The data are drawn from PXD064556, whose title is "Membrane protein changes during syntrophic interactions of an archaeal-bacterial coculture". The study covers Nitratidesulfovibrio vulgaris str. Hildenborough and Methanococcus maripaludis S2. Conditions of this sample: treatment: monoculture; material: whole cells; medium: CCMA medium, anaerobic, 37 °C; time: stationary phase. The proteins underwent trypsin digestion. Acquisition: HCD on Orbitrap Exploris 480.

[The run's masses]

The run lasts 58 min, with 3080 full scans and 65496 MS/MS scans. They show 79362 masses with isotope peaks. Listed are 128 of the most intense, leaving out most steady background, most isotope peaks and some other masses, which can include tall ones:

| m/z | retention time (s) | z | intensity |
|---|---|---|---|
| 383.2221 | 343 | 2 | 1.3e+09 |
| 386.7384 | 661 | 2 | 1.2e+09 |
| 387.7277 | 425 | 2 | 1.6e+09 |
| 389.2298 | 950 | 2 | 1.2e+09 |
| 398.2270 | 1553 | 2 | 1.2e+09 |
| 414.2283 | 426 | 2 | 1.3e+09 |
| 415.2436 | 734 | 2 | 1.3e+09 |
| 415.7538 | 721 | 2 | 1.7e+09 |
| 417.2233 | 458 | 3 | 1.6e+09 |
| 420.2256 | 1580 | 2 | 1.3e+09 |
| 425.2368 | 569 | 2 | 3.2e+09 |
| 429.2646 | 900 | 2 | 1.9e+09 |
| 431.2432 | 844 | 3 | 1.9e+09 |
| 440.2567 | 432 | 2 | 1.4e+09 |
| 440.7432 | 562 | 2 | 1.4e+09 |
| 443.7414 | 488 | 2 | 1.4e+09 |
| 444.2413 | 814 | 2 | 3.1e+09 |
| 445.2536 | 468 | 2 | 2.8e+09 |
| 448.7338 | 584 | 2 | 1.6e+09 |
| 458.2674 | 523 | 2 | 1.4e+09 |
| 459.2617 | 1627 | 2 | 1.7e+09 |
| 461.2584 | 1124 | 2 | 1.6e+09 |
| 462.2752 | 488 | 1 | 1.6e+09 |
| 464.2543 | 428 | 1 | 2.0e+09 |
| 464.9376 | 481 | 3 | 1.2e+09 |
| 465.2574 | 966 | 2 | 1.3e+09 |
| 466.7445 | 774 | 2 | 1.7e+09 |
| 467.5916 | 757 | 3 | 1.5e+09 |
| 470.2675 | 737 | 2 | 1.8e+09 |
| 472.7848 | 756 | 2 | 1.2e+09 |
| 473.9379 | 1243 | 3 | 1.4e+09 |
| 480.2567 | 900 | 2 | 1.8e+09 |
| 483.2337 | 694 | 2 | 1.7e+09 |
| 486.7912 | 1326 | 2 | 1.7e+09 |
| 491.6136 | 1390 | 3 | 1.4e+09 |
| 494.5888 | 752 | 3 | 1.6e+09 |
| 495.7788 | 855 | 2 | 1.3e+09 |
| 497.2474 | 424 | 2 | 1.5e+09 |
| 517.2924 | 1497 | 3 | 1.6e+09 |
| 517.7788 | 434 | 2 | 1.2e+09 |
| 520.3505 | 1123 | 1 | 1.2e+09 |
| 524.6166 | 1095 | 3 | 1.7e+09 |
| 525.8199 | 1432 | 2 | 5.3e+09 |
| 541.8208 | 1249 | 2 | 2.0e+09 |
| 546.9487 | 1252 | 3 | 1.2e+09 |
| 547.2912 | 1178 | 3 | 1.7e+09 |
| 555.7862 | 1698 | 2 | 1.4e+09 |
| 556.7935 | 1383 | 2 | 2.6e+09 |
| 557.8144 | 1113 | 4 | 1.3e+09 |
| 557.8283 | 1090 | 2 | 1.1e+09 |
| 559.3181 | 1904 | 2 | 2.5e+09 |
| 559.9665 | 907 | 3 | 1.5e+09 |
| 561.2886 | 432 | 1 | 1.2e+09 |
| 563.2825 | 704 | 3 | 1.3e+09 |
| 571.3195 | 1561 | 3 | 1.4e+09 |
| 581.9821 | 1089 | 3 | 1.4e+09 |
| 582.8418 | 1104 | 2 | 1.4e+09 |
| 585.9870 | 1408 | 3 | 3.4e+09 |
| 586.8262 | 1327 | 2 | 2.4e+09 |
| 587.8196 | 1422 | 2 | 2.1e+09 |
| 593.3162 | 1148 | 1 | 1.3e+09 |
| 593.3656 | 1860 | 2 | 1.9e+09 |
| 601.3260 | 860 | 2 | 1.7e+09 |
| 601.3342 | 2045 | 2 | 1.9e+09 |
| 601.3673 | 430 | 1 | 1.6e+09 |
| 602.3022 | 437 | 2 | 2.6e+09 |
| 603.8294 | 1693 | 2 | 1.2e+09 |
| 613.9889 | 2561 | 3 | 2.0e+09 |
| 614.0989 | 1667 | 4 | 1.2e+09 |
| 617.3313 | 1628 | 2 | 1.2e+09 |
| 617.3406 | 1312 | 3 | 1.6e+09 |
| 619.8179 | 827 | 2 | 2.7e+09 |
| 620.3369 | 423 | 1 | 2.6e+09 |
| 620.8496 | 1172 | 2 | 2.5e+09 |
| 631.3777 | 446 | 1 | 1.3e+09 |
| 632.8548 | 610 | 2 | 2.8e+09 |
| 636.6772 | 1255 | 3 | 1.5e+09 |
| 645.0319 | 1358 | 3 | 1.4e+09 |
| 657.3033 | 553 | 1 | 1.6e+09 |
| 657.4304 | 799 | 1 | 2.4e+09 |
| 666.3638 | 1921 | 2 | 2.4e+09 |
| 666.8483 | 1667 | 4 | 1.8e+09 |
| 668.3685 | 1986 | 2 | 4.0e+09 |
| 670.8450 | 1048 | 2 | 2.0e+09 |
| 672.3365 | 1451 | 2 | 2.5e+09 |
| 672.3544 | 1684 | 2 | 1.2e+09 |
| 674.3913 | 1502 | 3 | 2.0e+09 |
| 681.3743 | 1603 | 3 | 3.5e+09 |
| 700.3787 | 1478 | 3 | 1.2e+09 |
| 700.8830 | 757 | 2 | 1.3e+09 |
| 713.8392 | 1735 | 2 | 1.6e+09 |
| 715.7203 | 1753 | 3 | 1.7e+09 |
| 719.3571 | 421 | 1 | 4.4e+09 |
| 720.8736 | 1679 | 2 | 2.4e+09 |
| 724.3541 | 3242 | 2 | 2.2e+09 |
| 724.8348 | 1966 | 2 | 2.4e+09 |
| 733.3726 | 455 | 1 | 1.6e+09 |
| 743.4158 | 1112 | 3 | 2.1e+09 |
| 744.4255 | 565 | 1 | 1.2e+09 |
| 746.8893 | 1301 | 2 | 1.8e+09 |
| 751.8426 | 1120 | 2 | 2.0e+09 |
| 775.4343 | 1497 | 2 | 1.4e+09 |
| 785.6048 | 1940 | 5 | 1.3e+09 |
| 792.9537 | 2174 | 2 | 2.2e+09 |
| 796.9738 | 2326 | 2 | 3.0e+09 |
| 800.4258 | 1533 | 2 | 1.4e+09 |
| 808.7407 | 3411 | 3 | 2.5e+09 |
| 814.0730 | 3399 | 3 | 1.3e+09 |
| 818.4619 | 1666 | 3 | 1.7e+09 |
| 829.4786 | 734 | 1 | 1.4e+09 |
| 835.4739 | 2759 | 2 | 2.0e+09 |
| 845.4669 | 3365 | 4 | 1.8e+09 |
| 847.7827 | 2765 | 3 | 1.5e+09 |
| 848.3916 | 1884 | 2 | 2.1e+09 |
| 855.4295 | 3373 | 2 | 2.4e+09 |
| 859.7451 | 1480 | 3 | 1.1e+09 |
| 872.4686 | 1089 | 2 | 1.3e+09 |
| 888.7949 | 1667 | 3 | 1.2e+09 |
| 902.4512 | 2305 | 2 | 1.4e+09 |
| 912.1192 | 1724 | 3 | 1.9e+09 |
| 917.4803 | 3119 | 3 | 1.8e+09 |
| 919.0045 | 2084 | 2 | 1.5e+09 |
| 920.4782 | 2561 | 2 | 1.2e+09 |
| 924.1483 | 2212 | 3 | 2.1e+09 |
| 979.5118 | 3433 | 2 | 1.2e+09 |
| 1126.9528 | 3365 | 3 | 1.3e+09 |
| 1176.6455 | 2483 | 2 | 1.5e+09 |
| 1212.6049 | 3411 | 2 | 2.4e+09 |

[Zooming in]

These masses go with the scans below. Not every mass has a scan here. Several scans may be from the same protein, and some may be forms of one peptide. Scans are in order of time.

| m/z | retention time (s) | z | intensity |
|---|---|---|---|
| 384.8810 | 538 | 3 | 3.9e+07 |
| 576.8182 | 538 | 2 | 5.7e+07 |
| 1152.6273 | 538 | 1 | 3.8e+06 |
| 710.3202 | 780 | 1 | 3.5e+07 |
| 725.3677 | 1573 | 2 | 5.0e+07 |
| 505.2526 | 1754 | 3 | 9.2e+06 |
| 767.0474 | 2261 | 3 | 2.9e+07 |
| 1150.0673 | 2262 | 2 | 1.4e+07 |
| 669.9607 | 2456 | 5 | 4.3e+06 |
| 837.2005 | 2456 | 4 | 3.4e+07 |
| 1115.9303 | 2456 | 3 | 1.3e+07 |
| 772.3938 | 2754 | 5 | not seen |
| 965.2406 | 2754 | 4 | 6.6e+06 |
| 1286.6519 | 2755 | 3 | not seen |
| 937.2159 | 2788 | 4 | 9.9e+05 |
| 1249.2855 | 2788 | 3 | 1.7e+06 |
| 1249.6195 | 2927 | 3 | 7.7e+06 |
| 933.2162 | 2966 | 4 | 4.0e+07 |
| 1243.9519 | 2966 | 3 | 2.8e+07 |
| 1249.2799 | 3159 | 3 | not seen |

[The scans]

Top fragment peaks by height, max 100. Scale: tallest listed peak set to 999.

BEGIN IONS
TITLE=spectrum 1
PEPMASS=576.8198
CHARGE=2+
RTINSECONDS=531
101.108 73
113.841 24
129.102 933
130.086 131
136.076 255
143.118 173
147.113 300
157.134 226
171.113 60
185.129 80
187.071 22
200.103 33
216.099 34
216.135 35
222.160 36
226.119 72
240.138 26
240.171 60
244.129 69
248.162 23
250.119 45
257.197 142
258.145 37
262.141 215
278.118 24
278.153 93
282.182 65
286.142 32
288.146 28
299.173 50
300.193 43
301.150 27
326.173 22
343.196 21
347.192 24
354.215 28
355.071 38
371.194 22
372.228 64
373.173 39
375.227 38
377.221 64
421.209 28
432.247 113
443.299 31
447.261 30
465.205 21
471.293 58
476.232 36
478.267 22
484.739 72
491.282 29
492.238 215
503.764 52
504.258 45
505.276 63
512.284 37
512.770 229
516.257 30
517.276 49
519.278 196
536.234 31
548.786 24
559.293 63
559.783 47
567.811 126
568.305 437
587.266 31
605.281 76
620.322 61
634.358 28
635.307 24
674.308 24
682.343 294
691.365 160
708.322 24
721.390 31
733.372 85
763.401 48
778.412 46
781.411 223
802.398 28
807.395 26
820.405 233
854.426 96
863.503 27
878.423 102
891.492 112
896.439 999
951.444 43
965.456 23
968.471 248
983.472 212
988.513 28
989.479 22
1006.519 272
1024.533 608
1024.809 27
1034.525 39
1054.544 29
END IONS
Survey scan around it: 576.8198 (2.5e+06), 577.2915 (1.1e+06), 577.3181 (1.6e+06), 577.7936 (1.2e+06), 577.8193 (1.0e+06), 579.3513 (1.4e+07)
Proposed sequence: KKDVYSGLDK
Confidence in the match: 99%
Lower-ranked matches: none in contention
Peak annotations: 147.113 (y1+); 262.141 (y2+); 375.227 (y3+); 432.247 (y4+); 519.278 (y5+); 682.343 (y6+); 781.411 (y7+); 896.439 (y8+); 1024.533 (y9+); 512.770 (y9++); 257.197 (b2+); 372.228 (b3+); 471.293 (b4+); 634.358 (b5+); 721.390 (b6+); 778.412 (b7+); 891.492 (b8+); 1006.519 (b9+); 503.764 (b9++); 129.102 (y1-H2O+); 130.086 (y1-NH3+); 244.129 (y2-H2O+); 763.401 (y7-H2O+); 878.423 (y8-H2O+); 504.258 (y9-NH3++); 240.171 (b2-NH3+); 354.215 (b3-H2O+); 988.513 (b9-H2O+); 101.108 (a1+); 443.299 (a4+); 863.503 (a8+); 567.811 (precursor-H2O++); 568.305 (precursor-NH3++); 143.118 (int(GL-CO)); 171.113 (int(GL)); 258.145 (int(SGL)); 286.142 (int(GLD)); 343.196 (int(KDV)); 373.173 (int(SGLD)); 421.209 (int(YSGL)); 136.076 (imm Y)
Probable co-eluting peptide: AINYAEDKTK, 2+, precursor 576.80. Ions: 185.129 (b2+); 248.162 (y2+); 299.173 (b3+); 491.282 (y4+); 620.322 (y5+); 691.365 (y6+); 854.426 (y7+); 968.471 (y8+)

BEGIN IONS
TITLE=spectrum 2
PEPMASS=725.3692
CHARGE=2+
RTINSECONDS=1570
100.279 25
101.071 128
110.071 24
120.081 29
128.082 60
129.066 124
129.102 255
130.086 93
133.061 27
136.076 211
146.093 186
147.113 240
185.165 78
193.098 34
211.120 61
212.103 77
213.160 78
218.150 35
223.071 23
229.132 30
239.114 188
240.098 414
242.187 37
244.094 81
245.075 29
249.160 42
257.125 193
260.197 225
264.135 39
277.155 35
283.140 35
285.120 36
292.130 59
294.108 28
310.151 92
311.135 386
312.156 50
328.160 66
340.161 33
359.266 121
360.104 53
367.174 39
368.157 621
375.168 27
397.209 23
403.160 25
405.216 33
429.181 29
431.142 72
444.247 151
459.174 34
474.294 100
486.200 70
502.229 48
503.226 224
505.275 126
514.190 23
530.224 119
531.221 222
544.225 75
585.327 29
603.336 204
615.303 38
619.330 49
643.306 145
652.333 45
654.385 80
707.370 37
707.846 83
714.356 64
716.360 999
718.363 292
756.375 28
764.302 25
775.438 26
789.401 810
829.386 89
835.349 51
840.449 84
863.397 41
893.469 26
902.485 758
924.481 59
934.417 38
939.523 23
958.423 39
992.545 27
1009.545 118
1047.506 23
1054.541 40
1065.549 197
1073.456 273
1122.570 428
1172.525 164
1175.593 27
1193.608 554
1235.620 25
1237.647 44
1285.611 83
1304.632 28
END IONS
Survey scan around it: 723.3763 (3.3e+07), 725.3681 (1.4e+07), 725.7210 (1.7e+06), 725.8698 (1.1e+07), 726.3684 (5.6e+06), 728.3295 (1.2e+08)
Proposed sequence: QQAGYLADEDVLK
Confidence in the match: 99%
Lower-ranked matches: none in contention
Peak annotations: 147.113 (y1+); 260.197 (y2+); 359.266 (y3+); 474.294 (y4+); 603.336 (y5+); 718.363 (y6+); 789.401 (y7+); 902.485 (y8+); 1065.549 (y9+); 1122.570 (y10+); 1193.608 (y11+); 257.125 (b2+); 328.160 (b3+); 129.102 (y1-H2O+); 130.086 (y1-NH3+); 242.187 (y2-H2O+); 585.327 (y5-H2O+); 1175.593 (y11-H2O+); 1304.632 (y12-NH3+); 652.333 (y12-H2O++); 239.114 (b2-H2O+); 240.098 (b2-NH3+); 310.151 (b3-H2O+); 311.135 (b3-NH3+); 367.174 (b4-H2O+); 368.157 (b4-NH3+); 531.221 (b5-NH3+); 714.356 (b7-H2O+); 829.386 (b8-H2O+); 958.423 (b9-H2O+); 1073.456 (b10-H2O+); 1172.525 (b11-H2O+); 1285.611 (b12-H2O+); 101.071 (a1+); 229.132 (a2+); 716.360 (precursor-H2O++); 129.066 (int(AG)); 185.165 (int(VL-CO)); 213.160 (int(VL)); 245.075 (int(DE)); 249.160 (int(YL-CO)); 277.155 (int(YL)); 292.130 (int(AGY)); 360.104 (int(DED)); 405.216 (int(AGYL)); 431.142 (int(ADED)); 459.174 (int(DEDV)); 136.076 (imm Y)
Probable co-eluting peptide: DQVGKPLDAPVDVGEPIPEAK, 3+, precursor 725.39. Ions: 218.150 (y2+); 244.094 (b2+); 444.247 (y4+); 654.385 (y6+); 840.449 (y8+); 924.481 (b9+); 939.523 (y9+); 1054.541 (y10+)

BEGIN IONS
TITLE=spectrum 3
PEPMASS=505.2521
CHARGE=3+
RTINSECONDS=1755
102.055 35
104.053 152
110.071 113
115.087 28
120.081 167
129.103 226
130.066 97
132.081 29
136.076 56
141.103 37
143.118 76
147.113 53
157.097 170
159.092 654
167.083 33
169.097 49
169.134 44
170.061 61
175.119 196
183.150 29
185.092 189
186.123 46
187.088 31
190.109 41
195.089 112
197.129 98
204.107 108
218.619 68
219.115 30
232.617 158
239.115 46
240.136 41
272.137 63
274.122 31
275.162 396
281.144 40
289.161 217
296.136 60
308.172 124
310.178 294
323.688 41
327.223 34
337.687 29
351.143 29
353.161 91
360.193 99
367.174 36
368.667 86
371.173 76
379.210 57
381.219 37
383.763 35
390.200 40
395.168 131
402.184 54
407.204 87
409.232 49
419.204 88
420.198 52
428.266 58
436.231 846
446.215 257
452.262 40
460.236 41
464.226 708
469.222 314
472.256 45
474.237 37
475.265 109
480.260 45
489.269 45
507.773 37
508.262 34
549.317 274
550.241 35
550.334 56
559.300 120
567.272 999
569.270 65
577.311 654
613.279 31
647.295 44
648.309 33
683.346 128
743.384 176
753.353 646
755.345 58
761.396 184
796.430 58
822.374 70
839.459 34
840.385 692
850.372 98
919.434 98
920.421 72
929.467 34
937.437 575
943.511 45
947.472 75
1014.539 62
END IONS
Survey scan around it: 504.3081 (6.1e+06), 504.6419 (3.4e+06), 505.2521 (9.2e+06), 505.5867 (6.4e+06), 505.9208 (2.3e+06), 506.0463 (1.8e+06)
Proposed sequence: PATHGIPSWMFNR
Confidence in the match: 99%
Lower-ranked matches: none in contention
Peak annotations: 175.119 (y1+); 289.161 (y2+); 436.231 (y3+); 218.619 (y3++); 567.272 (y4+); 753.353 (y5+); 840.385 (y6+); 937.437 (y7+); 469.222 (y7++); 169.097 (b2+); 407.204 (b4+); 204.107 (b4++); 464.226 (b5+); 232.617 (b5++); 577.311 (b6+); 337.687 (b7++); 761.396 (b8+); 947.472 (b9+); 474.237 (b9++); 272.137 (y2-NH3+); 419.204 (y3-NH3+); 550.241 (y4-NH3+); 368.667 (y5-NH3++); 822.374 (y6-H2O+); 919.434 (y7-H2O+); 446.215 (b5-H2O+); 559.300 (b6-H2O+); 743.384 (b8-H2O+); 929.467 (b9-H2O+); 141.103 (a2+); 379.210 (a4+); 549.317 (a6+); 157.097 (int(PS-CO)); 167.083 (int(PS-H2O)); 185.092 (int(PS)); 195.089 (int(HG)); 239.115 (int(TH)); 274.122 (int(SW)); 296.136 (int(THG)); 308.172 (int(HGI)); 353.161 (int(PSW-H2O)); 367.174 (int(ATHG)); 371.173 (int(PSW)); 104.053 (imm M); 110.071 (imm H); 120.081 (imm F); 159.092 (imm W)

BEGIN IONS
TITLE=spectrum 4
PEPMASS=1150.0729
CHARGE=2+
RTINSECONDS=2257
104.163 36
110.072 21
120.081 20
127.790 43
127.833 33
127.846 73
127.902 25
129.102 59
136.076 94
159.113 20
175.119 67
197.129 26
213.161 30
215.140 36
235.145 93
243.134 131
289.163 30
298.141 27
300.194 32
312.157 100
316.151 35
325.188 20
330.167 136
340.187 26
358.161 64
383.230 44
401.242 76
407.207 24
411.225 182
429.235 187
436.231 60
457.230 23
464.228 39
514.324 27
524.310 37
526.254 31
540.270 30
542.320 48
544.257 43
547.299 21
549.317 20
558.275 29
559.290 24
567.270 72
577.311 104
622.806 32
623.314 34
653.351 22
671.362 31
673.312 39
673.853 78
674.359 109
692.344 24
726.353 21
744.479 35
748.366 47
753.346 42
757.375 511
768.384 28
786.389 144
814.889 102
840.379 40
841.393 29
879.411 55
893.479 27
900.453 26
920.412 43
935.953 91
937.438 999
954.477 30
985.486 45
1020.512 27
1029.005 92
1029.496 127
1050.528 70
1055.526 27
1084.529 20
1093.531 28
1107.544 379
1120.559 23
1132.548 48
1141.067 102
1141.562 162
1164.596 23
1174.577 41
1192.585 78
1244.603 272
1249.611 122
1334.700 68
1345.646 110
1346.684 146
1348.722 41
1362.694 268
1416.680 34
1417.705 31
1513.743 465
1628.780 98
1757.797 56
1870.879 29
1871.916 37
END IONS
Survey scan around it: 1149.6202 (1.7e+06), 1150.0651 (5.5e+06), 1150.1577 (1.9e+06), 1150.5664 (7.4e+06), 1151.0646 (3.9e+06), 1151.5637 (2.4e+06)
Against scan 3, the neutral mass is about 785.40 Da heavier. Recurring here: that scan's y1+, y2+, y3+, y4+, y5+, y6+ and y7+. Moved by the same mass: scan 3's b2+ to 954.477 (b9+ here), b4+ to 1192.585 (b11+ here), b5+ to 1249.611 (b12+ here), b6+ to 1362.694 (b13+ here).
Proposed sequence: IESVLEDPATHGIPSWMFNR
Confidence in the match: 99%
Lower-ranked matches: none in contention
Peak annotations: 175.119 (y1+); 289.163 (y2+); 436.231 (y3+); 567.270 (y4+); 753.346 (y5+); 840.379 (y6+); 937.438 (y7+); 1050.528 (y8+); 1107.544 (y9+); 1244.603 (y10+); 622.806 (y10++); 1345.646 (y11+); 1416.680 (y12+); 1513.743 (y13+); 757.375 (y13++); 1628.780 (y14+); 814.889 (y14++); 1757.797 (y15+); 879.411 (y15++); 1870.879 (y16+); 935.953 (y16++); 985.486 (y17++); 1029.005 (y18++); 1093.531 (y19++); 243.134 (b2+); 330.167 (b3+); 429.235 (b4+); 542.320 (b5+); 671.362 (b6+); 786.389 (b7+); 954.477 (b9+); 1055.526 (b10+); 1192.585 (b11+); 1249.611 (b12+); 1362.694 (b13+); 920.412 (y7-NH3+); 748.366 (y13-H2O++); 1084.529 (y19-H2O++); 312.157 (b3-H2O+); 411.225 (b4-H2O+); 524.310 (b5-H2O+); 653.351 (b6-H2O+); 768.384 (b7-H2O+); 1174.577 (b11-H2O+); 215.140 (a2+); 401.242 (a4+); 514.324 (a5+); 1164.596 (a11+); 1334.700 (a13+); 1141.067 (precursor-H2O++); 1141.562 (precursor-NH3++); 213.161 (int(VL)); 298.141 (int(ESV-H2O)); 300.194 (int(SVL)); 316.151 (int(ESV)); 358.161 (int(LED)); 407.207 (int(PATH)); 457.230 (int(VLED)); 464.228 (int(PATHG)); 577.311 (int(PATHGI)); 110.072 (imm H); 120.081 (imm F)

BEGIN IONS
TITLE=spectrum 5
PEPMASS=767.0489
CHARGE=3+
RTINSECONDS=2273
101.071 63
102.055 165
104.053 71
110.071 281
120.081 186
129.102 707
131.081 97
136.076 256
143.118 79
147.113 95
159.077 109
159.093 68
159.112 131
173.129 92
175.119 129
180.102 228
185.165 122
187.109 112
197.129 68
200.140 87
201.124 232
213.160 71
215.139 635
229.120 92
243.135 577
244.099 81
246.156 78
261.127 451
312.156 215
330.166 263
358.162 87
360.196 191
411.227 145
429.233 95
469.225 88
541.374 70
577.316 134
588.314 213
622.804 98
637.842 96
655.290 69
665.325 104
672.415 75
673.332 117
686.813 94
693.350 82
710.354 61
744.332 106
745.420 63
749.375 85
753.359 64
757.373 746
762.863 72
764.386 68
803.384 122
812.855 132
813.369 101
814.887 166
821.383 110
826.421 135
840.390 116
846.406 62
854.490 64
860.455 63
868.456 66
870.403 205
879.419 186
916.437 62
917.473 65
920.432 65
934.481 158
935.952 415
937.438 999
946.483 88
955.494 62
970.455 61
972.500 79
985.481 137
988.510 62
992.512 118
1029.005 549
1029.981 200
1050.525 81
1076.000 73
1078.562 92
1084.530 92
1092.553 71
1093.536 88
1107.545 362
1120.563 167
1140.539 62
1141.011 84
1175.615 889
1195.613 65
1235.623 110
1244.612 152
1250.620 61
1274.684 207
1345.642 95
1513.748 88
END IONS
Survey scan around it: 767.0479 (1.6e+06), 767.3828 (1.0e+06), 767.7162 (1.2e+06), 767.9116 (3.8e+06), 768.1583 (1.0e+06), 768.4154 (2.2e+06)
Same neutral mass as scan 4, in a different charge state and at about the same time. The peaks in common include scan 4's y13+, y13++, y14++, y15++, y16++, y17++, y18++ and y19++.
Proposed sequence: IESVLEDPATHGIPSWMFNR
Confidence in the match: 99%
Lower-ranked matches: none in contention
Peak annotations: 175.119 (y1+); 753.359 (y5+); 840.390 (y6+); 937.438 (y7+); 469.225 (y7++); 1050.525 (y8+); 1107.545 (y9+); 1244.612 (y10+); 622.804 (y10++); 1345.642 (y11+); 673.332 (y11++); 1513.748 (y13+); 757.373 (y13++); 814.887 (y14++); 879.419 (y15++); 935.952 (y16++); 985.481 (y17++); 1029.005 (y18++); 1093.536 (y19++); 243.135 (b2+); 330.166 (b3+); 429.233 (b4+); 870.403 (y15-H2O++); 1084.530 (y19-H2O++); 312.156 (b3-H2O+); 411.227 (b4-H2O+); 215.139 (a2+); 159.112 (int(SV-CO)); 185.165 (int(VL-CO)); 187.109 (int(SV)); 213.160 (int(VL)); 358.162 (int(LED)); 577.316 (int(PATHGI)); 102.055 (imm E); 104.053 (imm M); 110.071 (imm H); 120.081 (imm F); 159.093 (imm W)
Probable co-eluting peptide: IM[+15.9949]VPGSFDMPLAIK, 2+, precursor 767.91. Ions: 147.113 (y1+); 261.127 (b2+); 360.196 (b3+); 541.374 (y5+); 672.415 (y6+); 1078.562 (y10+); 1175.615 (y11+); 1274.684 (y12+)

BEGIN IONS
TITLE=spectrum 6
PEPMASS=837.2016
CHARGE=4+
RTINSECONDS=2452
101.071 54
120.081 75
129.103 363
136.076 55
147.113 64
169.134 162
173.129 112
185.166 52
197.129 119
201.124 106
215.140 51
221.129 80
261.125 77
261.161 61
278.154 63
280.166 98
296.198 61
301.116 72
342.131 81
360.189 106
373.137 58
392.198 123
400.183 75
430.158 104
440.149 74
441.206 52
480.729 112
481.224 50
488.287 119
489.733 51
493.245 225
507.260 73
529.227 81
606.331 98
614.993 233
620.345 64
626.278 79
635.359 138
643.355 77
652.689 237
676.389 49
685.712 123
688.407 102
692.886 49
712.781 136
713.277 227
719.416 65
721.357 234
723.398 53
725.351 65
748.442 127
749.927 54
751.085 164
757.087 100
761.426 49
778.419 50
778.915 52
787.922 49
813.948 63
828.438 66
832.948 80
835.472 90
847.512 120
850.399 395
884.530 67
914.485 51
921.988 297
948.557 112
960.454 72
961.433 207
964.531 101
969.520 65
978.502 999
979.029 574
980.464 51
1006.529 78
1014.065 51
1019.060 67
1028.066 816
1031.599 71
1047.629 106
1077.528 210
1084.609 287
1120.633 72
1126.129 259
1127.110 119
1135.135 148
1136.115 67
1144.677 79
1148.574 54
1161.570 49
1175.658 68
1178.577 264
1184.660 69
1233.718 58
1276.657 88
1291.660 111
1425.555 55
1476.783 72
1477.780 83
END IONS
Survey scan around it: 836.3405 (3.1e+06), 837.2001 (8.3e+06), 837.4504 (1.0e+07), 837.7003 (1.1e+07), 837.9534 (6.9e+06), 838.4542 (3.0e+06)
Compared with scan 1, the neutral mass is about 2193.15 Da heavier. Shared peaks include scan 1's b7+, b9+ and y1+.
Proposed sequence: KKDVYSGLDKHLIETDLVLTVQEDITNMK
Confidence in the match: 99%
Lower-ranked matches: none in contention
Peak annotations: 147.113 (y1+); 278.154 (y2+); 392.198 (y3+); 493.245 (y4+); 606.331 (y5+); 721.357 (y6+); 850.399 (y7+); 489.733 (y8++); 1077.528 (y9+); 1178.577 (y10+); 1291.660 (y11+); 129.103 (b2++); 778.419 (b7+); 1006.529 (b9+); 692.886 (b12++); 813.948 (b14++); 921.988 (b16++); 614.993 (b16+++); 652.689 (b17+++); 1028.066 (b18++); 685.712 (b18+++); 1084.609 (b19++); 1135.135 (b20++); 757.087 (b20+++); 1184.660 (b21++); 261.125 (y2-NH3+); 960.454 (y8-H2O+); 961.433 (y8-NH3+); 480.729 (y8-H2O++); 481.224 (y8-NH3++); 969.520 (b17-H2O++); 1019.060 (b18-H2O++); 1126.129 (b20-H2O++); 1175.658 (b21-H2O++); 832.948 (precursor-NH3++++); 173.129 (int(TV-CO)); 197.129 (int(LT-H2O)); 201.124 (int(TV)); 215.140 (int(LT)); 373.137 (int(QED)); 101.071 (imm Q); 136.076 (imm Y)

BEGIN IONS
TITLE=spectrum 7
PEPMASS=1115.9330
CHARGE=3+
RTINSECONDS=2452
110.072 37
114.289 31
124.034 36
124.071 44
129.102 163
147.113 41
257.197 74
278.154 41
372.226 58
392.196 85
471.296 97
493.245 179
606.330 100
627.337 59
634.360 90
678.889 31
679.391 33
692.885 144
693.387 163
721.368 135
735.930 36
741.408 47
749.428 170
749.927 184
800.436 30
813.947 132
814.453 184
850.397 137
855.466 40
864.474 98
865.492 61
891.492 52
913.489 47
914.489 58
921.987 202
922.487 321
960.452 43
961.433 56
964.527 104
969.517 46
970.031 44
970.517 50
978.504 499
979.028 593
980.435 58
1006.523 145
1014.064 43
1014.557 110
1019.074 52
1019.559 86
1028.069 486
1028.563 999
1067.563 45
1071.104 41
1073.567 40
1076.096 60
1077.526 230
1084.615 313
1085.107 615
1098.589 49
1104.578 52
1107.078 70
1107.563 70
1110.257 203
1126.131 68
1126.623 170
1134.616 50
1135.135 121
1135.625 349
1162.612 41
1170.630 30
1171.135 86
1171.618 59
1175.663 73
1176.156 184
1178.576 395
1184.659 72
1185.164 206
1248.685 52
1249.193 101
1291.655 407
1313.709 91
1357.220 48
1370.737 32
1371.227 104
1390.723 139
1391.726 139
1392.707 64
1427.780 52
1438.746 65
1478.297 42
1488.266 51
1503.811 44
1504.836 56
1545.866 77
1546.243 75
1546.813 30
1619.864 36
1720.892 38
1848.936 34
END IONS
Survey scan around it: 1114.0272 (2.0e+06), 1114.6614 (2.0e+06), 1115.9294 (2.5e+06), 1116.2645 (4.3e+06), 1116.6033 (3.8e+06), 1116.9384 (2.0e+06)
The same neutral mass as scan 6, in a different charge state and at about the same time. Shared peaks include scan 6's y3+, y4+, y5+, y6+, y7+, y9+, y10+ and y11+.
Proposed sequence: KKDVYSGLDKHLIETDLVLTVQEDITNMK
Confidence in the match: 99%
Lower-ranked matches: none in contention
Peak annotations: 147.113 (y1+); 278.154 (y2+); 392.196 (y3+); 493.245 (y4+); 606.330 (y5+); 721.368 (y6+); 850.397 (y7+); 1077.526 (y9+); 1178.576 (y10+); 1291.655 (y11+); 1390.723 (y12+); 1503.811 (y13+); 1848.936 (y16+); 1170.630 (y20++); 257.197 (b2+); 129.102 (b2++); 372.226 (b3+); 471.296 (b4+); 634.360 (b5+); 891.492 (b8+); 1006.523 (b9+); 1134.616 (b10+); 692.885 (b12++); 749.428 (b13++); 813.947 (b14++); 864.474 (b15++); 921.987 (b16++); 1028.069 (b18++); 1084.615 (b19++); 1135.135 (b20++); 1184.659 (b21++); 1248.685 (b22++); 1370.737 (b24++); 960.452 (y8-H2O+); 961.433 (y8-NH3+); 627.337 (b11-H2O++); 855.466 (b15-H2O++); 969.517 (b17-H2O++); 970.031 (b17-NH3++); 1019.559 (b18-NH3++); 1076.096 (b19-NH3++); 1126.131 (b20-H2O++); 1126.623 (b20-NH3++); 1175.663 (b21-H2O++); 1176.156 (b21-NH3++); 1110.257 (precursor-NH3+++); 110.072 (imm H); 693.387 (b12++ isotope); 749.927 (b13++ isotope); 814.453 (b14++ isotope); 922.487 (b16++ isotope); 1028.563 (b18++ isotope); 1085.107 (b19++ isotope); 1249.193 (b22++ isotope); 1391.726 (y12+ isotope)

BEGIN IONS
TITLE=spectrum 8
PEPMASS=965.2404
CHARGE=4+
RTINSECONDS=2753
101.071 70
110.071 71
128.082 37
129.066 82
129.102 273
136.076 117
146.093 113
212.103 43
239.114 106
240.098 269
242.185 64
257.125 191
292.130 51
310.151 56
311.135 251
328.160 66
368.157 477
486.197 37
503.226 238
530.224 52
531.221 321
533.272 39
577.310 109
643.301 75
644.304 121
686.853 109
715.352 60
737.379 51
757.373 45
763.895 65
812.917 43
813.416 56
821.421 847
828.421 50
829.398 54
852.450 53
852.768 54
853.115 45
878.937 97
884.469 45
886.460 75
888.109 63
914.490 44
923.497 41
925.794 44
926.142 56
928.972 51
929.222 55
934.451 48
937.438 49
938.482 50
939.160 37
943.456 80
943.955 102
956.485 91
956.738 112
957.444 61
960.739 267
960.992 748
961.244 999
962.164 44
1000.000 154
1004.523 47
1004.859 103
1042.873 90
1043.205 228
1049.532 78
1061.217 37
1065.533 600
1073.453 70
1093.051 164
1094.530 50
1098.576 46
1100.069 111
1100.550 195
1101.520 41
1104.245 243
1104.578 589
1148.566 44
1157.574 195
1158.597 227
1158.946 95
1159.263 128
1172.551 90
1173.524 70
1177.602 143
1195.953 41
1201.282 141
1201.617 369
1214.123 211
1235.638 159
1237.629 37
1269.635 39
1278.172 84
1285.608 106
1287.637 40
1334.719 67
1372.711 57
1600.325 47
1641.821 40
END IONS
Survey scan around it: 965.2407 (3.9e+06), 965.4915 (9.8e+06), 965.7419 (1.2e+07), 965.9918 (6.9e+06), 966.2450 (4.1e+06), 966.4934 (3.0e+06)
Proposed sequence: QQAGYLADEDVLKIESVLEDPATHGIPSWMFNRK
Confidence in the match: 99%
Lower-ranked matches: none in contention
Peak annotations: 1065.533 (y8+); 533.272 (y8++); 1235.638 (y10+); 1372.711 (y11+); 686.853 (y11++); 737.379 (y12++); 1641.821 (y14+); 821.421 (y14++); 878.937 (y15++); 943.456 (y16++); 1000.000 (y17++); 1049.532 (y18++); 1093.051 (y19++); 1214.123 (y21++); 1278.172 (y22++); 852.450 (y22+++); 1334.719 (y23++); 1004.523 (y26+++); 1042.873 (y27+++); 1104.245 (y29+++); 1158.597 (y30+++); 1177.602 (y31+++); 1201.282 (y32+++); 257.125 (b2+); 328.160 (b3+); 1157.574 (b21++); 129.102 (y1-H2O+); 812.917 (y14-NH3++); 934.451 (y16-H2O++); 1269.635 (y22-NH3++); 239.114 (b2-H2O+); 240.098 (b2-NH3+); 310.151 (b3-H2O+); 311.135 (b3-NH3+); 368.157 (b4-NH3+); 531.221 (b5-NH3+); 644.304 (b6-NH3+); 715.352 (b7-NH3+); 829.398 (b8-H2O+); 1073.453 (b10-H2O+); 1173.524 (b11-NH3+); 1285.608 (b12-H2O+); 763.895 (b14-H2O++); 828.421 (b15-H2O++); 1100.550 (b20-NH3++); 1148.566 (b21-H2O++); 101.071 (a1+); 960.739 (precursor-H2O++++); 960.992 (precursor-NH3++++); 129.066 (int(AG)); 242.185 (int(LK)); 292.130 (int(AGY)); 577.310 (int(PATHGI)); 110.071 (imm H); 136.076 (imm Y); 813.416 (y14-NH3++ isotope); 943.955 (y16++ isotope); 961.244 (precursor-NH3++++ isotope); 1004.859 (y26+++ isotope); 1043.205 (y27+++ isotope); 1104.578 (y29+++ isotope); 1201.617 (y32+++ isotope)

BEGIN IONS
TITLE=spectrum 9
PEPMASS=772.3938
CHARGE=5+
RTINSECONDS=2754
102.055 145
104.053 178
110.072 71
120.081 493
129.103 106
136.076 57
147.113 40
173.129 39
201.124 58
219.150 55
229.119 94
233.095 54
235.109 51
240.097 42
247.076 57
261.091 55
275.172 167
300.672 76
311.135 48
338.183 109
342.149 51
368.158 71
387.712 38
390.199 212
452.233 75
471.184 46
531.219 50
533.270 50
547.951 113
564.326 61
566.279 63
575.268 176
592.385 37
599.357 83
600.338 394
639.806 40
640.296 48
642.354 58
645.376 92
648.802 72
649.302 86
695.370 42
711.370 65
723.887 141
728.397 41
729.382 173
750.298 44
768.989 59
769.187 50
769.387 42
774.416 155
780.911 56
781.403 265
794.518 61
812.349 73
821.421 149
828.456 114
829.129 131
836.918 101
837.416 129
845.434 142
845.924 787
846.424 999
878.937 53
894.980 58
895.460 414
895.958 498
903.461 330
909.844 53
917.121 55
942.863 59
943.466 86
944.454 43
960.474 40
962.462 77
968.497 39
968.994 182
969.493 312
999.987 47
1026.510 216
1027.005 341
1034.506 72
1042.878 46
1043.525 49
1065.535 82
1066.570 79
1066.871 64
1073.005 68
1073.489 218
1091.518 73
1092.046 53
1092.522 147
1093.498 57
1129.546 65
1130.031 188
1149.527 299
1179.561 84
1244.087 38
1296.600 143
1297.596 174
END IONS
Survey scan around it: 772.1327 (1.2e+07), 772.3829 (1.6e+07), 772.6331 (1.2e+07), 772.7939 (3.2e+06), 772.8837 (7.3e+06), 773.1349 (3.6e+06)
Same neutral mass as scan 8, at another charge and at about the same time. Shared peaks include that scan's y8+, y8++, y14++, y15++, y16++ and y17++.
Proposed sequence: QQAGYLADEDVLKIESVLEDPATHGIPSWMFNRK
Confidence in the match: 90%
Lower-ranked matches: none in contention
Peak annotations: 147.113 (y1+); 564.326 (y4+); 695.370 (y5+); 1065.535 (y8+); 533.270 (y8++); 821.421 (y14++); 547.951 (y14+++); 878.937 (y15++); 943.466 (y16++); 999.987 (y17++); 837.416 (b15++); 129.103 (y1-H2O+); 240.097 (b2-NH3+); 311.135 (b3-NH3+); 368.158 (b4-NH3+); 531.219 (b5-NH3+); 768.989 (precursor-NH3^5); 102.055 (imm E); 104.053 (imm M); 110.072 (imm H); 120.081 (imm F); 136.076 (imm Y); 769.187 (precursor-NH3^5 isotope); 769.387 (precursor-NH3^5 2nd isotope)
Probable co-eluting peptide: TVHPPLEEMDFVEDYARDLVEPLNGAK, 4+, precursor 771.88. Ions: 201.124 (b2+); 275.172 (y3+); 338.183 (b3+); 599.357 (y6+); 645.376 (b6+); 728.397 (y7+); 774.416 (b7+); 903.461 (b8+); 1034.506 (b9+); 1149.527 (b10+); 1296.600 (b11+)

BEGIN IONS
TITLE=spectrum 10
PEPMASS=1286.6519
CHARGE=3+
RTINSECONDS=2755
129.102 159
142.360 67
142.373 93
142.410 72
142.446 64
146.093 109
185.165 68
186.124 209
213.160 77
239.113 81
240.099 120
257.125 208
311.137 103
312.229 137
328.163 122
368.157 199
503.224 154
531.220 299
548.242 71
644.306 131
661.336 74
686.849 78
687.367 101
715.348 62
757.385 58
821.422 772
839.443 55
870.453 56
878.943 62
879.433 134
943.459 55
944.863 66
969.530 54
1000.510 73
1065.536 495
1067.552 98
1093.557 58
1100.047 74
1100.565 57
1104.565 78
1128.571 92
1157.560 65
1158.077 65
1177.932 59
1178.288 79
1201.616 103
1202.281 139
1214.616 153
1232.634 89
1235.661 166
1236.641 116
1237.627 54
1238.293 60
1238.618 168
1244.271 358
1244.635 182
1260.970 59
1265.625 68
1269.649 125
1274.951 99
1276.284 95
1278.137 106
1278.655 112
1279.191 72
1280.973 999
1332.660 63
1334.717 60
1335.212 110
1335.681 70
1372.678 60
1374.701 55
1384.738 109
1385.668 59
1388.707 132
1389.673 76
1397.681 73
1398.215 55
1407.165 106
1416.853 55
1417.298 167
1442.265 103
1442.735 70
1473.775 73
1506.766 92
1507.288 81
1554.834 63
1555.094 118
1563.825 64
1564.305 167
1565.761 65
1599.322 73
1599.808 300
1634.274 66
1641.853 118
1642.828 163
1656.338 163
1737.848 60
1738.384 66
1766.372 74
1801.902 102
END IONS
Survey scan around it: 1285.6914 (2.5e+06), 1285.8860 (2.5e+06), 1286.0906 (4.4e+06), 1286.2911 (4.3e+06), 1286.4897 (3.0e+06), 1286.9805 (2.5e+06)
The same neutral mass as scan 9, in a different charge state and at about the same time. Shared peaks include scan 9's y8+, y14++, y15++ and y16++.
Proposed sequence: QQAGYLADEDVLKIESVLEDPATHGIPSWMFNRK
Confidence in the match: 90%
Lower-ranked matches: none in contention
Peak annotations: 1065.536 (y8+); 1372.678 (y11+); 686.849 (y11++); 1641.853 (y14+); 821.422 (y14++); 878.943 (y15++); 943.459 (y16++); 1278.137 (y22++); 1334.717 (y23++); 1599.322 (y28++); 257.125 (b2+); 328.163 (b3+); 548.242 (b5+); 661.336 (b6+); 1157.560 (b21++); 129.102 (y1-H2O+); 1269.649 (y22-NH3++); 239.113 (b2-H2O+); 240.099 (b2-NH3+); 311.137 (b3-NH3+); 368.157 (b4-NH3+); 531.220 (b5-NH3+); 644.306 (b6-NH3+); 715.348 (b7-NH3+); 1100.047 (b20-H2O++); 1388.707 (b26-NH3++); 1280.973 (precursor-NH3+++); 1335.212 (y23++ isotope)

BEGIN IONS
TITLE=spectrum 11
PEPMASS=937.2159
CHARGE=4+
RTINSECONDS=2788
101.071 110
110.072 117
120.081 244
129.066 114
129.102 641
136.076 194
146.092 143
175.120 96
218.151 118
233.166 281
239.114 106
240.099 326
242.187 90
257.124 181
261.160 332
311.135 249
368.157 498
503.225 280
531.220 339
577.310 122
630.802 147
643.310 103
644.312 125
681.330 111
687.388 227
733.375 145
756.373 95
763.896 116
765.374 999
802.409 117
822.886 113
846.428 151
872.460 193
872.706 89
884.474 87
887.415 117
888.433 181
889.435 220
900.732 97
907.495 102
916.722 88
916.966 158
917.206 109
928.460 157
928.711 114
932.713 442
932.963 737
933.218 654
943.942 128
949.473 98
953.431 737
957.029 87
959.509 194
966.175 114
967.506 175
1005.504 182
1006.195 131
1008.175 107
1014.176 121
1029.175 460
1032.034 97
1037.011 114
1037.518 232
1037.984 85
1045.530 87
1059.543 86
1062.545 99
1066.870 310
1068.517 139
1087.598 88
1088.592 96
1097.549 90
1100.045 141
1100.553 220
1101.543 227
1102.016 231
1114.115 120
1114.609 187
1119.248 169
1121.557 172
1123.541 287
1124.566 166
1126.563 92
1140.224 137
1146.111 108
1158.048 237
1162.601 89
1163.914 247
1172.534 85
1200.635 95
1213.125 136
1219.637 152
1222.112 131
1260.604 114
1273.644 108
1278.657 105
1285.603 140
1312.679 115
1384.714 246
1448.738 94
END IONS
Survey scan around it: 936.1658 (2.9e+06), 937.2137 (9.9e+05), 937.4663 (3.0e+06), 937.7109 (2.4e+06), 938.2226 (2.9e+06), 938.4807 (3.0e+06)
Relative to scan 8, the neutral mass is about 112.10 Da lighter. The peaks in common include scan 8's b2+. Moved by the same mass, divided by the ion's charge: scan 8's y8+ to 953.431 (y7+ here), y10+ to 1123.541 (y9+ here), y11+ to 1260.604 (y10+ here), y11++ to 630.802 (y10++ here), y12++ to 681.330 (y11++ here).
Proposed sequence: QQAGYLADEDVLKIESVLEDPATHGIPSWM[+15.9949]FNR
Confidence in the match: 99%
Lower-ranked matches: none in contention
Peak annotations: 175.120 (y1+); 953.431 (y7+); 1123.541 (y9+); 1260.604 (y10+); 630.802 (y10++); 681.330 (y11++); 765.374 (y13++); 822.886 (y14++); 887.415 (y15++); 943.942 (y16++); 1037.011 (y18++); 1222.112 (y21++); 1278.657 (y22++); 1005.504 (y26+++); 1029.175 (y27+++); 1066.870 (y28+++); 1140.224 (y30+++); 1163.914 (y31+++); 257.124 (b2+); 889.435 (y7-CH4SO+); 1059.543 (y9-CH4SO+); 733.375 (y13-CH4SO++); 756.373 (y13-H2O++); 1213.125 (y21-H2O++); 239.114 (b2-H2O+); 240.099 (b2-NH3+); 311.135 (b3-NH3+); 368.157 (b4-NH3+); 531.220 (b5-NH3+); 644.312 (b6-NH3+); 1172.534 (b11-H2O+); 1285.603 (b12-H2O+); 763.896 (b14-H2O++); 1100.045 (b20-H2O++); 1100.553 (b20-NH3++); 101.071 (a1+); 932.713 (precursor-H2O++++); 932.963 (precursor-NH3++++); 129.066 (int(AG)); 242.187 (int(LK)); 577.310 (int(PATHGI)); 110.072 (imm H); 120.081 (imm F); 136.076 (imm Y); 933.218 (precursor-NH3++++ isotope); 1037.518 (y18++ isotope)

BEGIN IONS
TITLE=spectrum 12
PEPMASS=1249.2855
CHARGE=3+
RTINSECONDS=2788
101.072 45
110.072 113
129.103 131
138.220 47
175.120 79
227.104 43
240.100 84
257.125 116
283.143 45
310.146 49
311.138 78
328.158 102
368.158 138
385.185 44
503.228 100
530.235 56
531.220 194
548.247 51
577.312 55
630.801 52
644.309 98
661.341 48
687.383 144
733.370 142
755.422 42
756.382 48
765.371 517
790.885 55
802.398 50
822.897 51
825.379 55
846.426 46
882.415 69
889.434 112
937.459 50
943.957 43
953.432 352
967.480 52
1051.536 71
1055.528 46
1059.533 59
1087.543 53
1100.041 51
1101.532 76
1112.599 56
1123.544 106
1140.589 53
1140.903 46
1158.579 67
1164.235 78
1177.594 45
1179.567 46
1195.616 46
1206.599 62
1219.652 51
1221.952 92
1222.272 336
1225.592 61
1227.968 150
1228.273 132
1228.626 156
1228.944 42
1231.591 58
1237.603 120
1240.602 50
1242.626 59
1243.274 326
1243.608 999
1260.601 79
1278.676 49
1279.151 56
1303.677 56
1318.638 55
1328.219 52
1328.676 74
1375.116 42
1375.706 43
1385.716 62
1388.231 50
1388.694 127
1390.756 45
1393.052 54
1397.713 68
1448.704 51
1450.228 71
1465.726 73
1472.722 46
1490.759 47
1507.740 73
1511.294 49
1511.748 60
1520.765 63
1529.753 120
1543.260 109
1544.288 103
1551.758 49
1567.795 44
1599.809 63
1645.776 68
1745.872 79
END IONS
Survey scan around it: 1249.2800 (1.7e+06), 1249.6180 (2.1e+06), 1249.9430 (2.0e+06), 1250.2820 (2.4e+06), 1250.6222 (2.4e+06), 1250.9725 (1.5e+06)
The same neutral mass as scan 11, in a different charge state and at about the same time. The peaks in common include scan 11's y7+, y9+, y10+, y10++, y13++, y14++, y16++ and y22++.
Proposed sequence: QQAGYLADEDVLKIESVLEDPATHGIPSWM[+15.9949]FNR
Confidence in the match: 99%
Lower-ranked matches: none in contention
Peak annotations: 175.120 (y1+); 953.432 (y7+); 1123.544 (y9+); 1260.601 (y10+); 630.801 (y10++); 1529.753 (y13+); 765.371 (y13++); 822.897 (y14++); 943.957 (y16++); 1101.532 (y19++); 1278.676 (y22++); 1385.716 (y24++); 1450.228 (y25++); 1507.740 (y26++); 1543.260 (y27++); 1599.809 (y28++); 1206.599 (y32+++); 257.125 (b2+); 328.158 (b3+); 385.185 (b4+); 548.247 (b5+); 661.341 (b6+); 1051.536 (b19++); 1243.608 (b23++); 889.434 (y7-CH4SO+); 1511.748 (y13-H2O+); 733.370 (y13-CH4SO++); 756.382 (y13-H2O++); 790.885 (y14-CH4SO++); 1567.795 (y28-CH4SO++); 240.100 (b2-NH3+); 310.146 (b3-H2O+); 311.138 (b3-NH3+); 368.158 (b4-NH3+); 530.235 (b5-H2O+); 531.220 (b5-NH3+); 644.309 (b6-NH3+); 1100.041 (b20-H2O++); 1388.231 (b26-H2O++); 1388.694 (b26-NH3++); 101.072 (a1+); 1243.274 (precursor-H2O+++); 577.312 (int(PATHGI)); 110.072 (imm H)

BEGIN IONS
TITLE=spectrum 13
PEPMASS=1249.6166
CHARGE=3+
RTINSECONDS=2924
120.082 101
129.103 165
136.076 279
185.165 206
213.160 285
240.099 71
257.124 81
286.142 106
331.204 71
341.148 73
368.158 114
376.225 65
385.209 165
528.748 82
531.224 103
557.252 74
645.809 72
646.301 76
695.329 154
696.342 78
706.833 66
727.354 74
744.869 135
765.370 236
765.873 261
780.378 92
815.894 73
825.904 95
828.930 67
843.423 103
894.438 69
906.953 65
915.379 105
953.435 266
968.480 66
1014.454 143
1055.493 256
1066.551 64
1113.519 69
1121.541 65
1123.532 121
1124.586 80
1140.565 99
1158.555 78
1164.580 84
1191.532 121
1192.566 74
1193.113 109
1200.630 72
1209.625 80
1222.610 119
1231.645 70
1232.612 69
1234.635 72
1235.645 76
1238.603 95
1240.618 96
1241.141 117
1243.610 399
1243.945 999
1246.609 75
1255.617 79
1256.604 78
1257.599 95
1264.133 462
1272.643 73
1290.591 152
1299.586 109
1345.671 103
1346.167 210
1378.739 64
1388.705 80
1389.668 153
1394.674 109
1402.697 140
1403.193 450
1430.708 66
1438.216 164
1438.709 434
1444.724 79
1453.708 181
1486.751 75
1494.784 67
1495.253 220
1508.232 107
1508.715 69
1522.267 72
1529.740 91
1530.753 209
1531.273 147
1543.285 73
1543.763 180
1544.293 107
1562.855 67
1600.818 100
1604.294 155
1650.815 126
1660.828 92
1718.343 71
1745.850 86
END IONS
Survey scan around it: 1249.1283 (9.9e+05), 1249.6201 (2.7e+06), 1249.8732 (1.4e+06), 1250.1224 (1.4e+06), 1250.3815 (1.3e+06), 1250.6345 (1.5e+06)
Proposed sequence: unassigned

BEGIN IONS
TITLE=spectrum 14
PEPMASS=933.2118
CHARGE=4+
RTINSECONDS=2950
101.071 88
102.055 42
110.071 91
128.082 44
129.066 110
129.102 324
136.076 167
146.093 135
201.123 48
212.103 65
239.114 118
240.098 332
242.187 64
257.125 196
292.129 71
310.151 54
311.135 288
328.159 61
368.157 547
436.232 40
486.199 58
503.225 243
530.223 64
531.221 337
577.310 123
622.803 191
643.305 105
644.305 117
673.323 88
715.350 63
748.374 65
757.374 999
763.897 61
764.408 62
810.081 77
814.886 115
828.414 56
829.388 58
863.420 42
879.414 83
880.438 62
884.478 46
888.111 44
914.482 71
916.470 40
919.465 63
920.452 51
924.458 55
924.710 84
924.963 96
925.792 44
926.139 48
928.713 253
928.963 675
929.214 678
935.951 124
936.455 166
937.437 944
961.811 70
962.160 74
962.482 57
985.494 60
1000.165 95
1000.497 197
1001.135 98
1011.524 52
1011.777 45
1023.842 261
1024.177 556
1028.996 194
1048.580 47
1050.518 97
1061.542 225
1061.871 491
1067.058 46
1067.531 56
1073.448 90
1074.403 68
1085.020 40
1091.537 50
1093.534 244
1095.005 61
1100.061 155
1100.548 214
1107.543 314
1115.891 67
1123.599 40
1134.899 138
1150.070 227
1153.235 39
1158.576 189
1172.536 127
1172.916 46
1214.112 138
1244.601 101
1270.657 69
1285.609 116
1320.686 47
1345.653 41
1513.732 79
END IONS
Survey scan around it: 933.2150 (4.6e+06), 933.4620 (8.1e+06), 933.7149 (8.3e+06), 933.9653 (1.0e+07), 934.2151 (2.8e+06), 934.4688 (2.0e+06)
Relative to scan 11, this peptide measures about 16.02 Da lighter. Recurring here: that scan's b2+. Moved by the same mass, divided by the ion's charge: scan 11's y9+ to 1107.543, y10+ to 1244.601, y10++ to 622.803, y11++ to 673.323, y13++ to 757.374.
Proposed sequence: QQAGYLADEDVLKIESVLEDPATHGIPSWMFNR
Confidence in the match: 99%
Lower-ranked matches: none in contention
Peak annotations: 436.232 (y3+); 937.437 (y7+); 1050.518 (y8+); 1107.543 (y9+); 1244.601 (y10+); 622.803 (y10++); 1345.653 (y11+); 673.323 (y11++); 1513.732 (y13+); 757.374 (y13++); 814.886 (y14++); 879.414 (y15++); 935.951 (y16++); 985.494 (y17++); 1028.996 (y18++); 1093.534 (y19++); 1150.070 (y20++); 1214.112 (y21++); 1270.657 (y22++); 961.811 (y25+++); 1000.165 (y26+++); 1023.842 (y27+++); 1061.542 (y28+++); 1115.891 (y29+++); 1134.899 (y30+++); 1158.576 (y31+++); 257.125 (b2+); 328.159 (b3+); 748.374 (y13-H2O++); 1085.020 (y19-NH3++); 239.114 (b2-H2O+); 240.098 (b2-NH3+); 310.151 (b3-H2O+); 311.135 (b3-NH3+); 368.157 (b4-NH3+); 531.221 (b5-NH3+); 644.305 (b6-NH3+); 715.350 (b7-NH3+); 829.388 (b8-H2O+); 1073.448 (b10-H2O+); 1172.536 (b11-H2O+); 1285.609 (b12-H2O+); 763.897 (b14-H2O++); 828.414 (b15-H2O++); 1100.061 (b20-H2O++); 1100.548 (b20-NH3++); 101.071 (a1+); 928.713 (precursor-H2O++++); 928.963 (precursor-NH3++++); 129.066 (int(AG)); 242.187 (int(LK)); 292.129 (int(AGY)); 577.310 (int(PATHGI)); 102.055 (imm E); 110.071 (imm H); 136.076 (imm Y); 929.214 (precursor-NH3++++ isotope); 936.455 (y16++ isotope); 1000.497 (y26+++ isotope); 1024.177 (y27+++ isotope); 1061.871 (y28+++ isotope)

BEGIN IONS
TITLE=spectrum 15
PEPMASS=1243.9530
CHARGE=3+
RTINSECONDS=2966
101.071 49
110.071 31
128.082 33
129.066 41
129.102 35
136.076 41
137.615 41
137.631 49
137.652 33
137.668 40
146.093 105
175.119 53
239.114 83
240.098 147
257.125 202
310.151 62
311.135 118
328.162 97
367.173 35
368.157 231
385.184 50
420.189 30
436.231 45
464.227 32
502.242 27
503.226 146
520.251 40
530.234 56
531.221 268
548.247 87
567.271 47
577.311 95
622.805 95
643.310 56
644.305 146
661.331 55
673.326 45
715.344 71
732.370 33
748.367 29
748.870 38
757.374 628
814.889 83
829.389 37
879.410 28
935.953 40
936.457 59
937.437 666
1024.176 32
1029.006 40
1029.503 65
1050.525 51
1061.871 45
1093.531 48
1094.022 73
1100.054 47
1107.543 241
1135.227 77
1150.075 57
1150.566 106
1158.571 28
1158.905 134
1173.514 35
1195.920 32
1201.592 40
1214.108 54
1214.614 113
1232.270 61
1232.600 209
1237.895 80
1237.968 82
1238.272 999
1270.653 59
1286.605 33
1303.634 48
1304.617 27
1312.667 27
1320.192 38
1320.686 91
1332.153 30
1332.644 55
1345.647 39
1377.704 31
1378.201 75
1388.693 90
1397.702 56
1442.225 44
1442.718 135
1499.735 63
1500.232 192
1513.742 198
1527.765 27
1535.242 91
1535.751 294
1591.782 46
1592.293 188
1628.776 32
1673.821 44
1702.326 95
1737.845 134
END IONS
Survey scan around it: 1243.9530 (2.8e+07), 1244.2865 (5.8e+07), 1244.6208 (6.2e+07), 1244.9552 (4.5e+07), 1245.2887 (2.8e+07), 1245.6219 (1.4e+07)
The same neutral mass as scan 14, at another charge and at about the same time. The peaks in common include scan 14's y15++, y16++, y18++, y19++, y20++, y21++, y22++ and y31+++.
Proposed sequence: QQAGYLADEDVLKIESVLEDPATHGIPSWMFNR
Confidence in the match: 99%
Lower-ranked matches: none in contention
Peak annotations: 175.119 (y1+); 436.231 (y3+); 567.271 (y4+); 937.437 (y7+); 1050.525 (y8+); 1107.543 (y9+); 622.805 (y10++); 1345.647 (y11+); 673.326 (y11++); 1513.742 (y13+); 757.374 (y13++); 1628.776 (y14+); 814.889 (y14++); 879.410 (y15++); 935.953 (y16++); 1029.006 (y18++); 1093.531 (y19++); 1150.075 (y20++); 1214.108 (y21++); 1270.653 (y22++); 1320.192 (y23++); 1377.704 (y24++); 1442.225 (y25++); 1499.735 (y26++); 1535.242 (y27++); 1591.782 (y28++); 1158.571 (y31+++); 257.125 (b2+); 328.162 (b3+); 385.184 (b4+); 548.247 (b5+); 661.331 (b6+); 732.370 (b7+); 748.367 (y13-H2O++); 239.114 (b2-H2O+); 240.098 (b2-NH3+); 310.151 (b3-H2O+); 311.135 (b3-NH3+); 367.173 (b4-H2O+); 368.157 (b4-NH3+); 530.234 (b5-H2O+); 531.221 (b5-NH3+); 644.305 (b6-NH3+); 715.344 (b7-NH3+); 829.389 (b8-H2O+); 1173.514 (b11-NH3+); 1286.605 (b12-NH3+); 1527.765 (b14-NH3+); 1100.054 (b20-H2O++); 1332.153 (b25-NH3++); 1388.693 (b26-NH3++); 101.071 (a1+); 520.251 (a5+); 1238.272 (precursor-NH3+++); 129.066 (int(AG)); 420.189 (int(QAGY)); 464.227 (int(PATHG)); 577.311 (int(PATHGI)); 110.071 (imm H); 136.076 (imm Y); 748.870 (y13-H2O++ isotope); 936.457 (y16++ isotope); 1029.503 (y18++ isotope); 1214.614 (y21++ isotope); 1320.686 (y23++ isotope); 1332.644 (b25-NH3++ isotope); 1378.201 (y24++ isotope); 1442.718 (y25++ isotope); 1500.232 (y26++ isotope); 1535.751 (y27++ isotope)

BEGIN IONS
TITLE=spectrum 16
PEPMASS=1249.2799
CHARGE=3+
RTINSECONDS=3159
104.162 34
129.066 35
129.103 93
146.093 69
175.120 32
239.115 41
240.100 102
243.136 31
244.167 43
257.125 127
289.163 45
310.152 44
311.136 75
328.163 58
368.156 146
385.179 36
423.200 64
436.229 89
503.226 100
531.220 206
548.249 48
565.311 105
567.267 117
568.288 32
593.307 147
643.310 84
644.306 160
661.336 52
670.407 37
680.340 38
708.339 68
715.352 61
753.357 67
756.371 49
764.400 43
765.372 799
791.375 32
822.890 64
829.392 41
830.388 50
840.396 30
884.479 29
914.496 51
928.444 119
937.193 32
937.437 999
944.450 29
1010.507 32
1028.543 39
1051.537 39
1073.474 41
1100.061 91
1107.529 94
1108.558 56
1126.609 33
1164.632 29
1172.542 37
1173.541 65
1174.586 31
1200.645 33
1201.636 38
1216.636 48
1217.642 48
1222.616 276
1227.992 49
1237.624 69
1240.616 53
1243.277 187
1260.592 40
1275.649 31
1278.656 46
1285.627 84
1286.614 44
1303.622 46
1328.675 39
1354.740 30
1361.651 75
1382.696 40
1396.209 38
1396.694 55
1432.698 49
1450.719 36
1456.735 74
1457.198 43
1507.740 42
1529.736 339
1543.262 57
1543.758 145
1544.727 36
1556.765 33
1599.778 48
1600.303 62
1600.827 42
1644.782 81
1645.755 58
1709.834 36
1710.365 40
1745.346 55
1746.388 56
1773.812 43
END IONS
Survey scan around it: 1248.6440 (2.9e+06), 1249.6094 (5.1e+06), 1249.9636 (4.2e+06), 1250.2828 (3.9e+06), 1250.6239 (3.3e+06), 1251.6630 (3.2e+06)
Same neutral mass as scan 11, at another charge, but 6 min later. A modification may sit on another residue here, which would move the fragments between the two sites. Recurring here: scan 11's b2+, y1+, y10+, y13++, y14++ and y22++.
Proposed sequence: QQAGYLADEDVLKIESVLEDPATH[+15.9949]GIPSWMFNR
Confidence in the match: 99%
Lower-ranked matches: none in contention
Peak annotations: 175.120 (y1+); 289.163 (y2+); 436.229 (y3+); 567.267 (y4+); 753.357 (y5+); 840.396 (y6+); 937.437 (y7+); 1107.529 (y9+); 1260.592 (y10+); 1361.651 (y11+); 1432.698 (y12+); 1529.736 (y13+); 765.372 (y13++); 1644.782 (y14+); 822.890 (y14++); 1773.812 (y15+); 1278.656 (y22++); 1507.740 (y26++); 1543.262 (y27++); 1599.778 (y28++); 1709.834 (y30++); 1745.346 (y31++); 257.125 (b2+); 328.163 (b3+); 385.179 (b4+); 548.249 (b5+); 661.336 (b6+); 1303.622 (b12+); 1051.537 (b19++); 708.339 (y12-NH3++); 756.371 (y13-H2O++); 239.115 (b2-H2O+); 240.100 (b2-NH3+); 310.152 (b3-H2O+); 311.136 (b3-NH3+); 368.156 (b4-NH3+); 531.220 (b5-NH3+); 643.310 (b6-H2O+); 644.306 (b6-NH3+); 715.352 (b7-NH3+); 829.392 (b8-H2O+); 1073.474 (b10-H2O+); 1172.542 (b11-H2O+); 1285.627 (b12-H2O+); 1286.614 (b12-NH3+); 764.400 (b14-NH3++); 1100.061 (b20-H2O++); 1396.209 (b26-H2O++); 1396.694 (b26-NH3++); 1243.277 (precursor-H2O+++); 129.066 (int(AG)); 243.136 (int(IE)); 423.200 (int(PATH[+15.9949])); 593.307 (int(PATH[+15.9949]GI)); 1543.758 (y27++ isotope)

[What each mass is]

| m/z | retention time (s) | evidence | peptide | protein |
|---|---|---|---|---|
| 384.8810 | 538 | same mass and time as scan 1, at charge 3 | KKDVYSGLDK | rps13 |
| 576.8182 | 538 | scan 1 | KKDVYSGLDK | rps13 |
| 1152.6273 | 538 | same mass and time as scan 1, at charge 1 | KKDVYSGLDK | rps13 |
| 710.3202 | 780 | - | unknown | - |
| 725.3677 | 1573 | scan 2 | QQAGYLADEDVLK | rps13 |
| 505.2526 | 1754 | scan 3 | PATHGIPSWMFNR | rps13 |
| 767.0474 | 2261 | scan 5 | IESVLEDPATHGIPSWMFNR | rps13 |
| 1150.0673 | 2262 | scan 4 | IESVLEDPATHGIPSWMFNR | rps13 |
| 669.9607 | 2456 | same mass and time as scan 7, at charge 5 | KKDVYSGLDKHLIETDLVLTVQEDITNMK | rps13 |
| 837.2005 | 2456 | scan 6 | KKDVYSGLDKHLIETDLVLTVQEDITNMK | rps13 |
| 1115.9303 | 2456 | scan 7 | KKDVYSGLDKHLIETDLVLTVQEDITNMK | rps13 |
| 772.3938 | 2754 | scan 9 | QQAGYLADEDVLKIESVLEDPATHGIPSWMFNRK | rps13 |
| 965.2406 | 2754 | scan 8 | QQAGYLADEDVLKIESVLEDPATHGIPSWMFNRK | rps13 |
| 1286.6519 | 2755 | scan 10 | QQAGYLADEDVLKIESVLEDPATHGIPSWMFNRK | rps13 |
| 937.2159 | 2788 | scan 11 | QQAGYLADEDVLKIESVLEDPATHGIPSWM[+15.9949]FNR | rps13 |
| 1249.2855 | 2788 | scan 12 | QQAGYLADEDVLKIESVLEDPATHGIPSWM[+15.9949]FNR | rps13 |
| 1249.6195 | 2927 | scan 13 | unknown | - |
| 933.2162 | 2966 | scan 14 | QQAGYLADEDVLKIESVLEDPATHGIPSWMFNR | rps13 |
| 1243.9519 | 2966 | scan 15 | QQAGYLADEDVLKIESVLEDPATHGIPSWMFNR | rps13 |
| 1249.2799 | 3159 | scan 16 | QQAGYLADEDVLKIESVLEDPATH[+15.9949]GIPSWMFNR | rps13 |

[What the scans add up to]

- Scans 1, 2, 3, 4, 5, 6, 7, 8, 9, 10, 11, 12, 14, 15 and 16: 7 peptides of Small ribosomal subunit protein uS13 (rps13, Q6LXN1). These scans cover residues 51-112 of its 149 residues.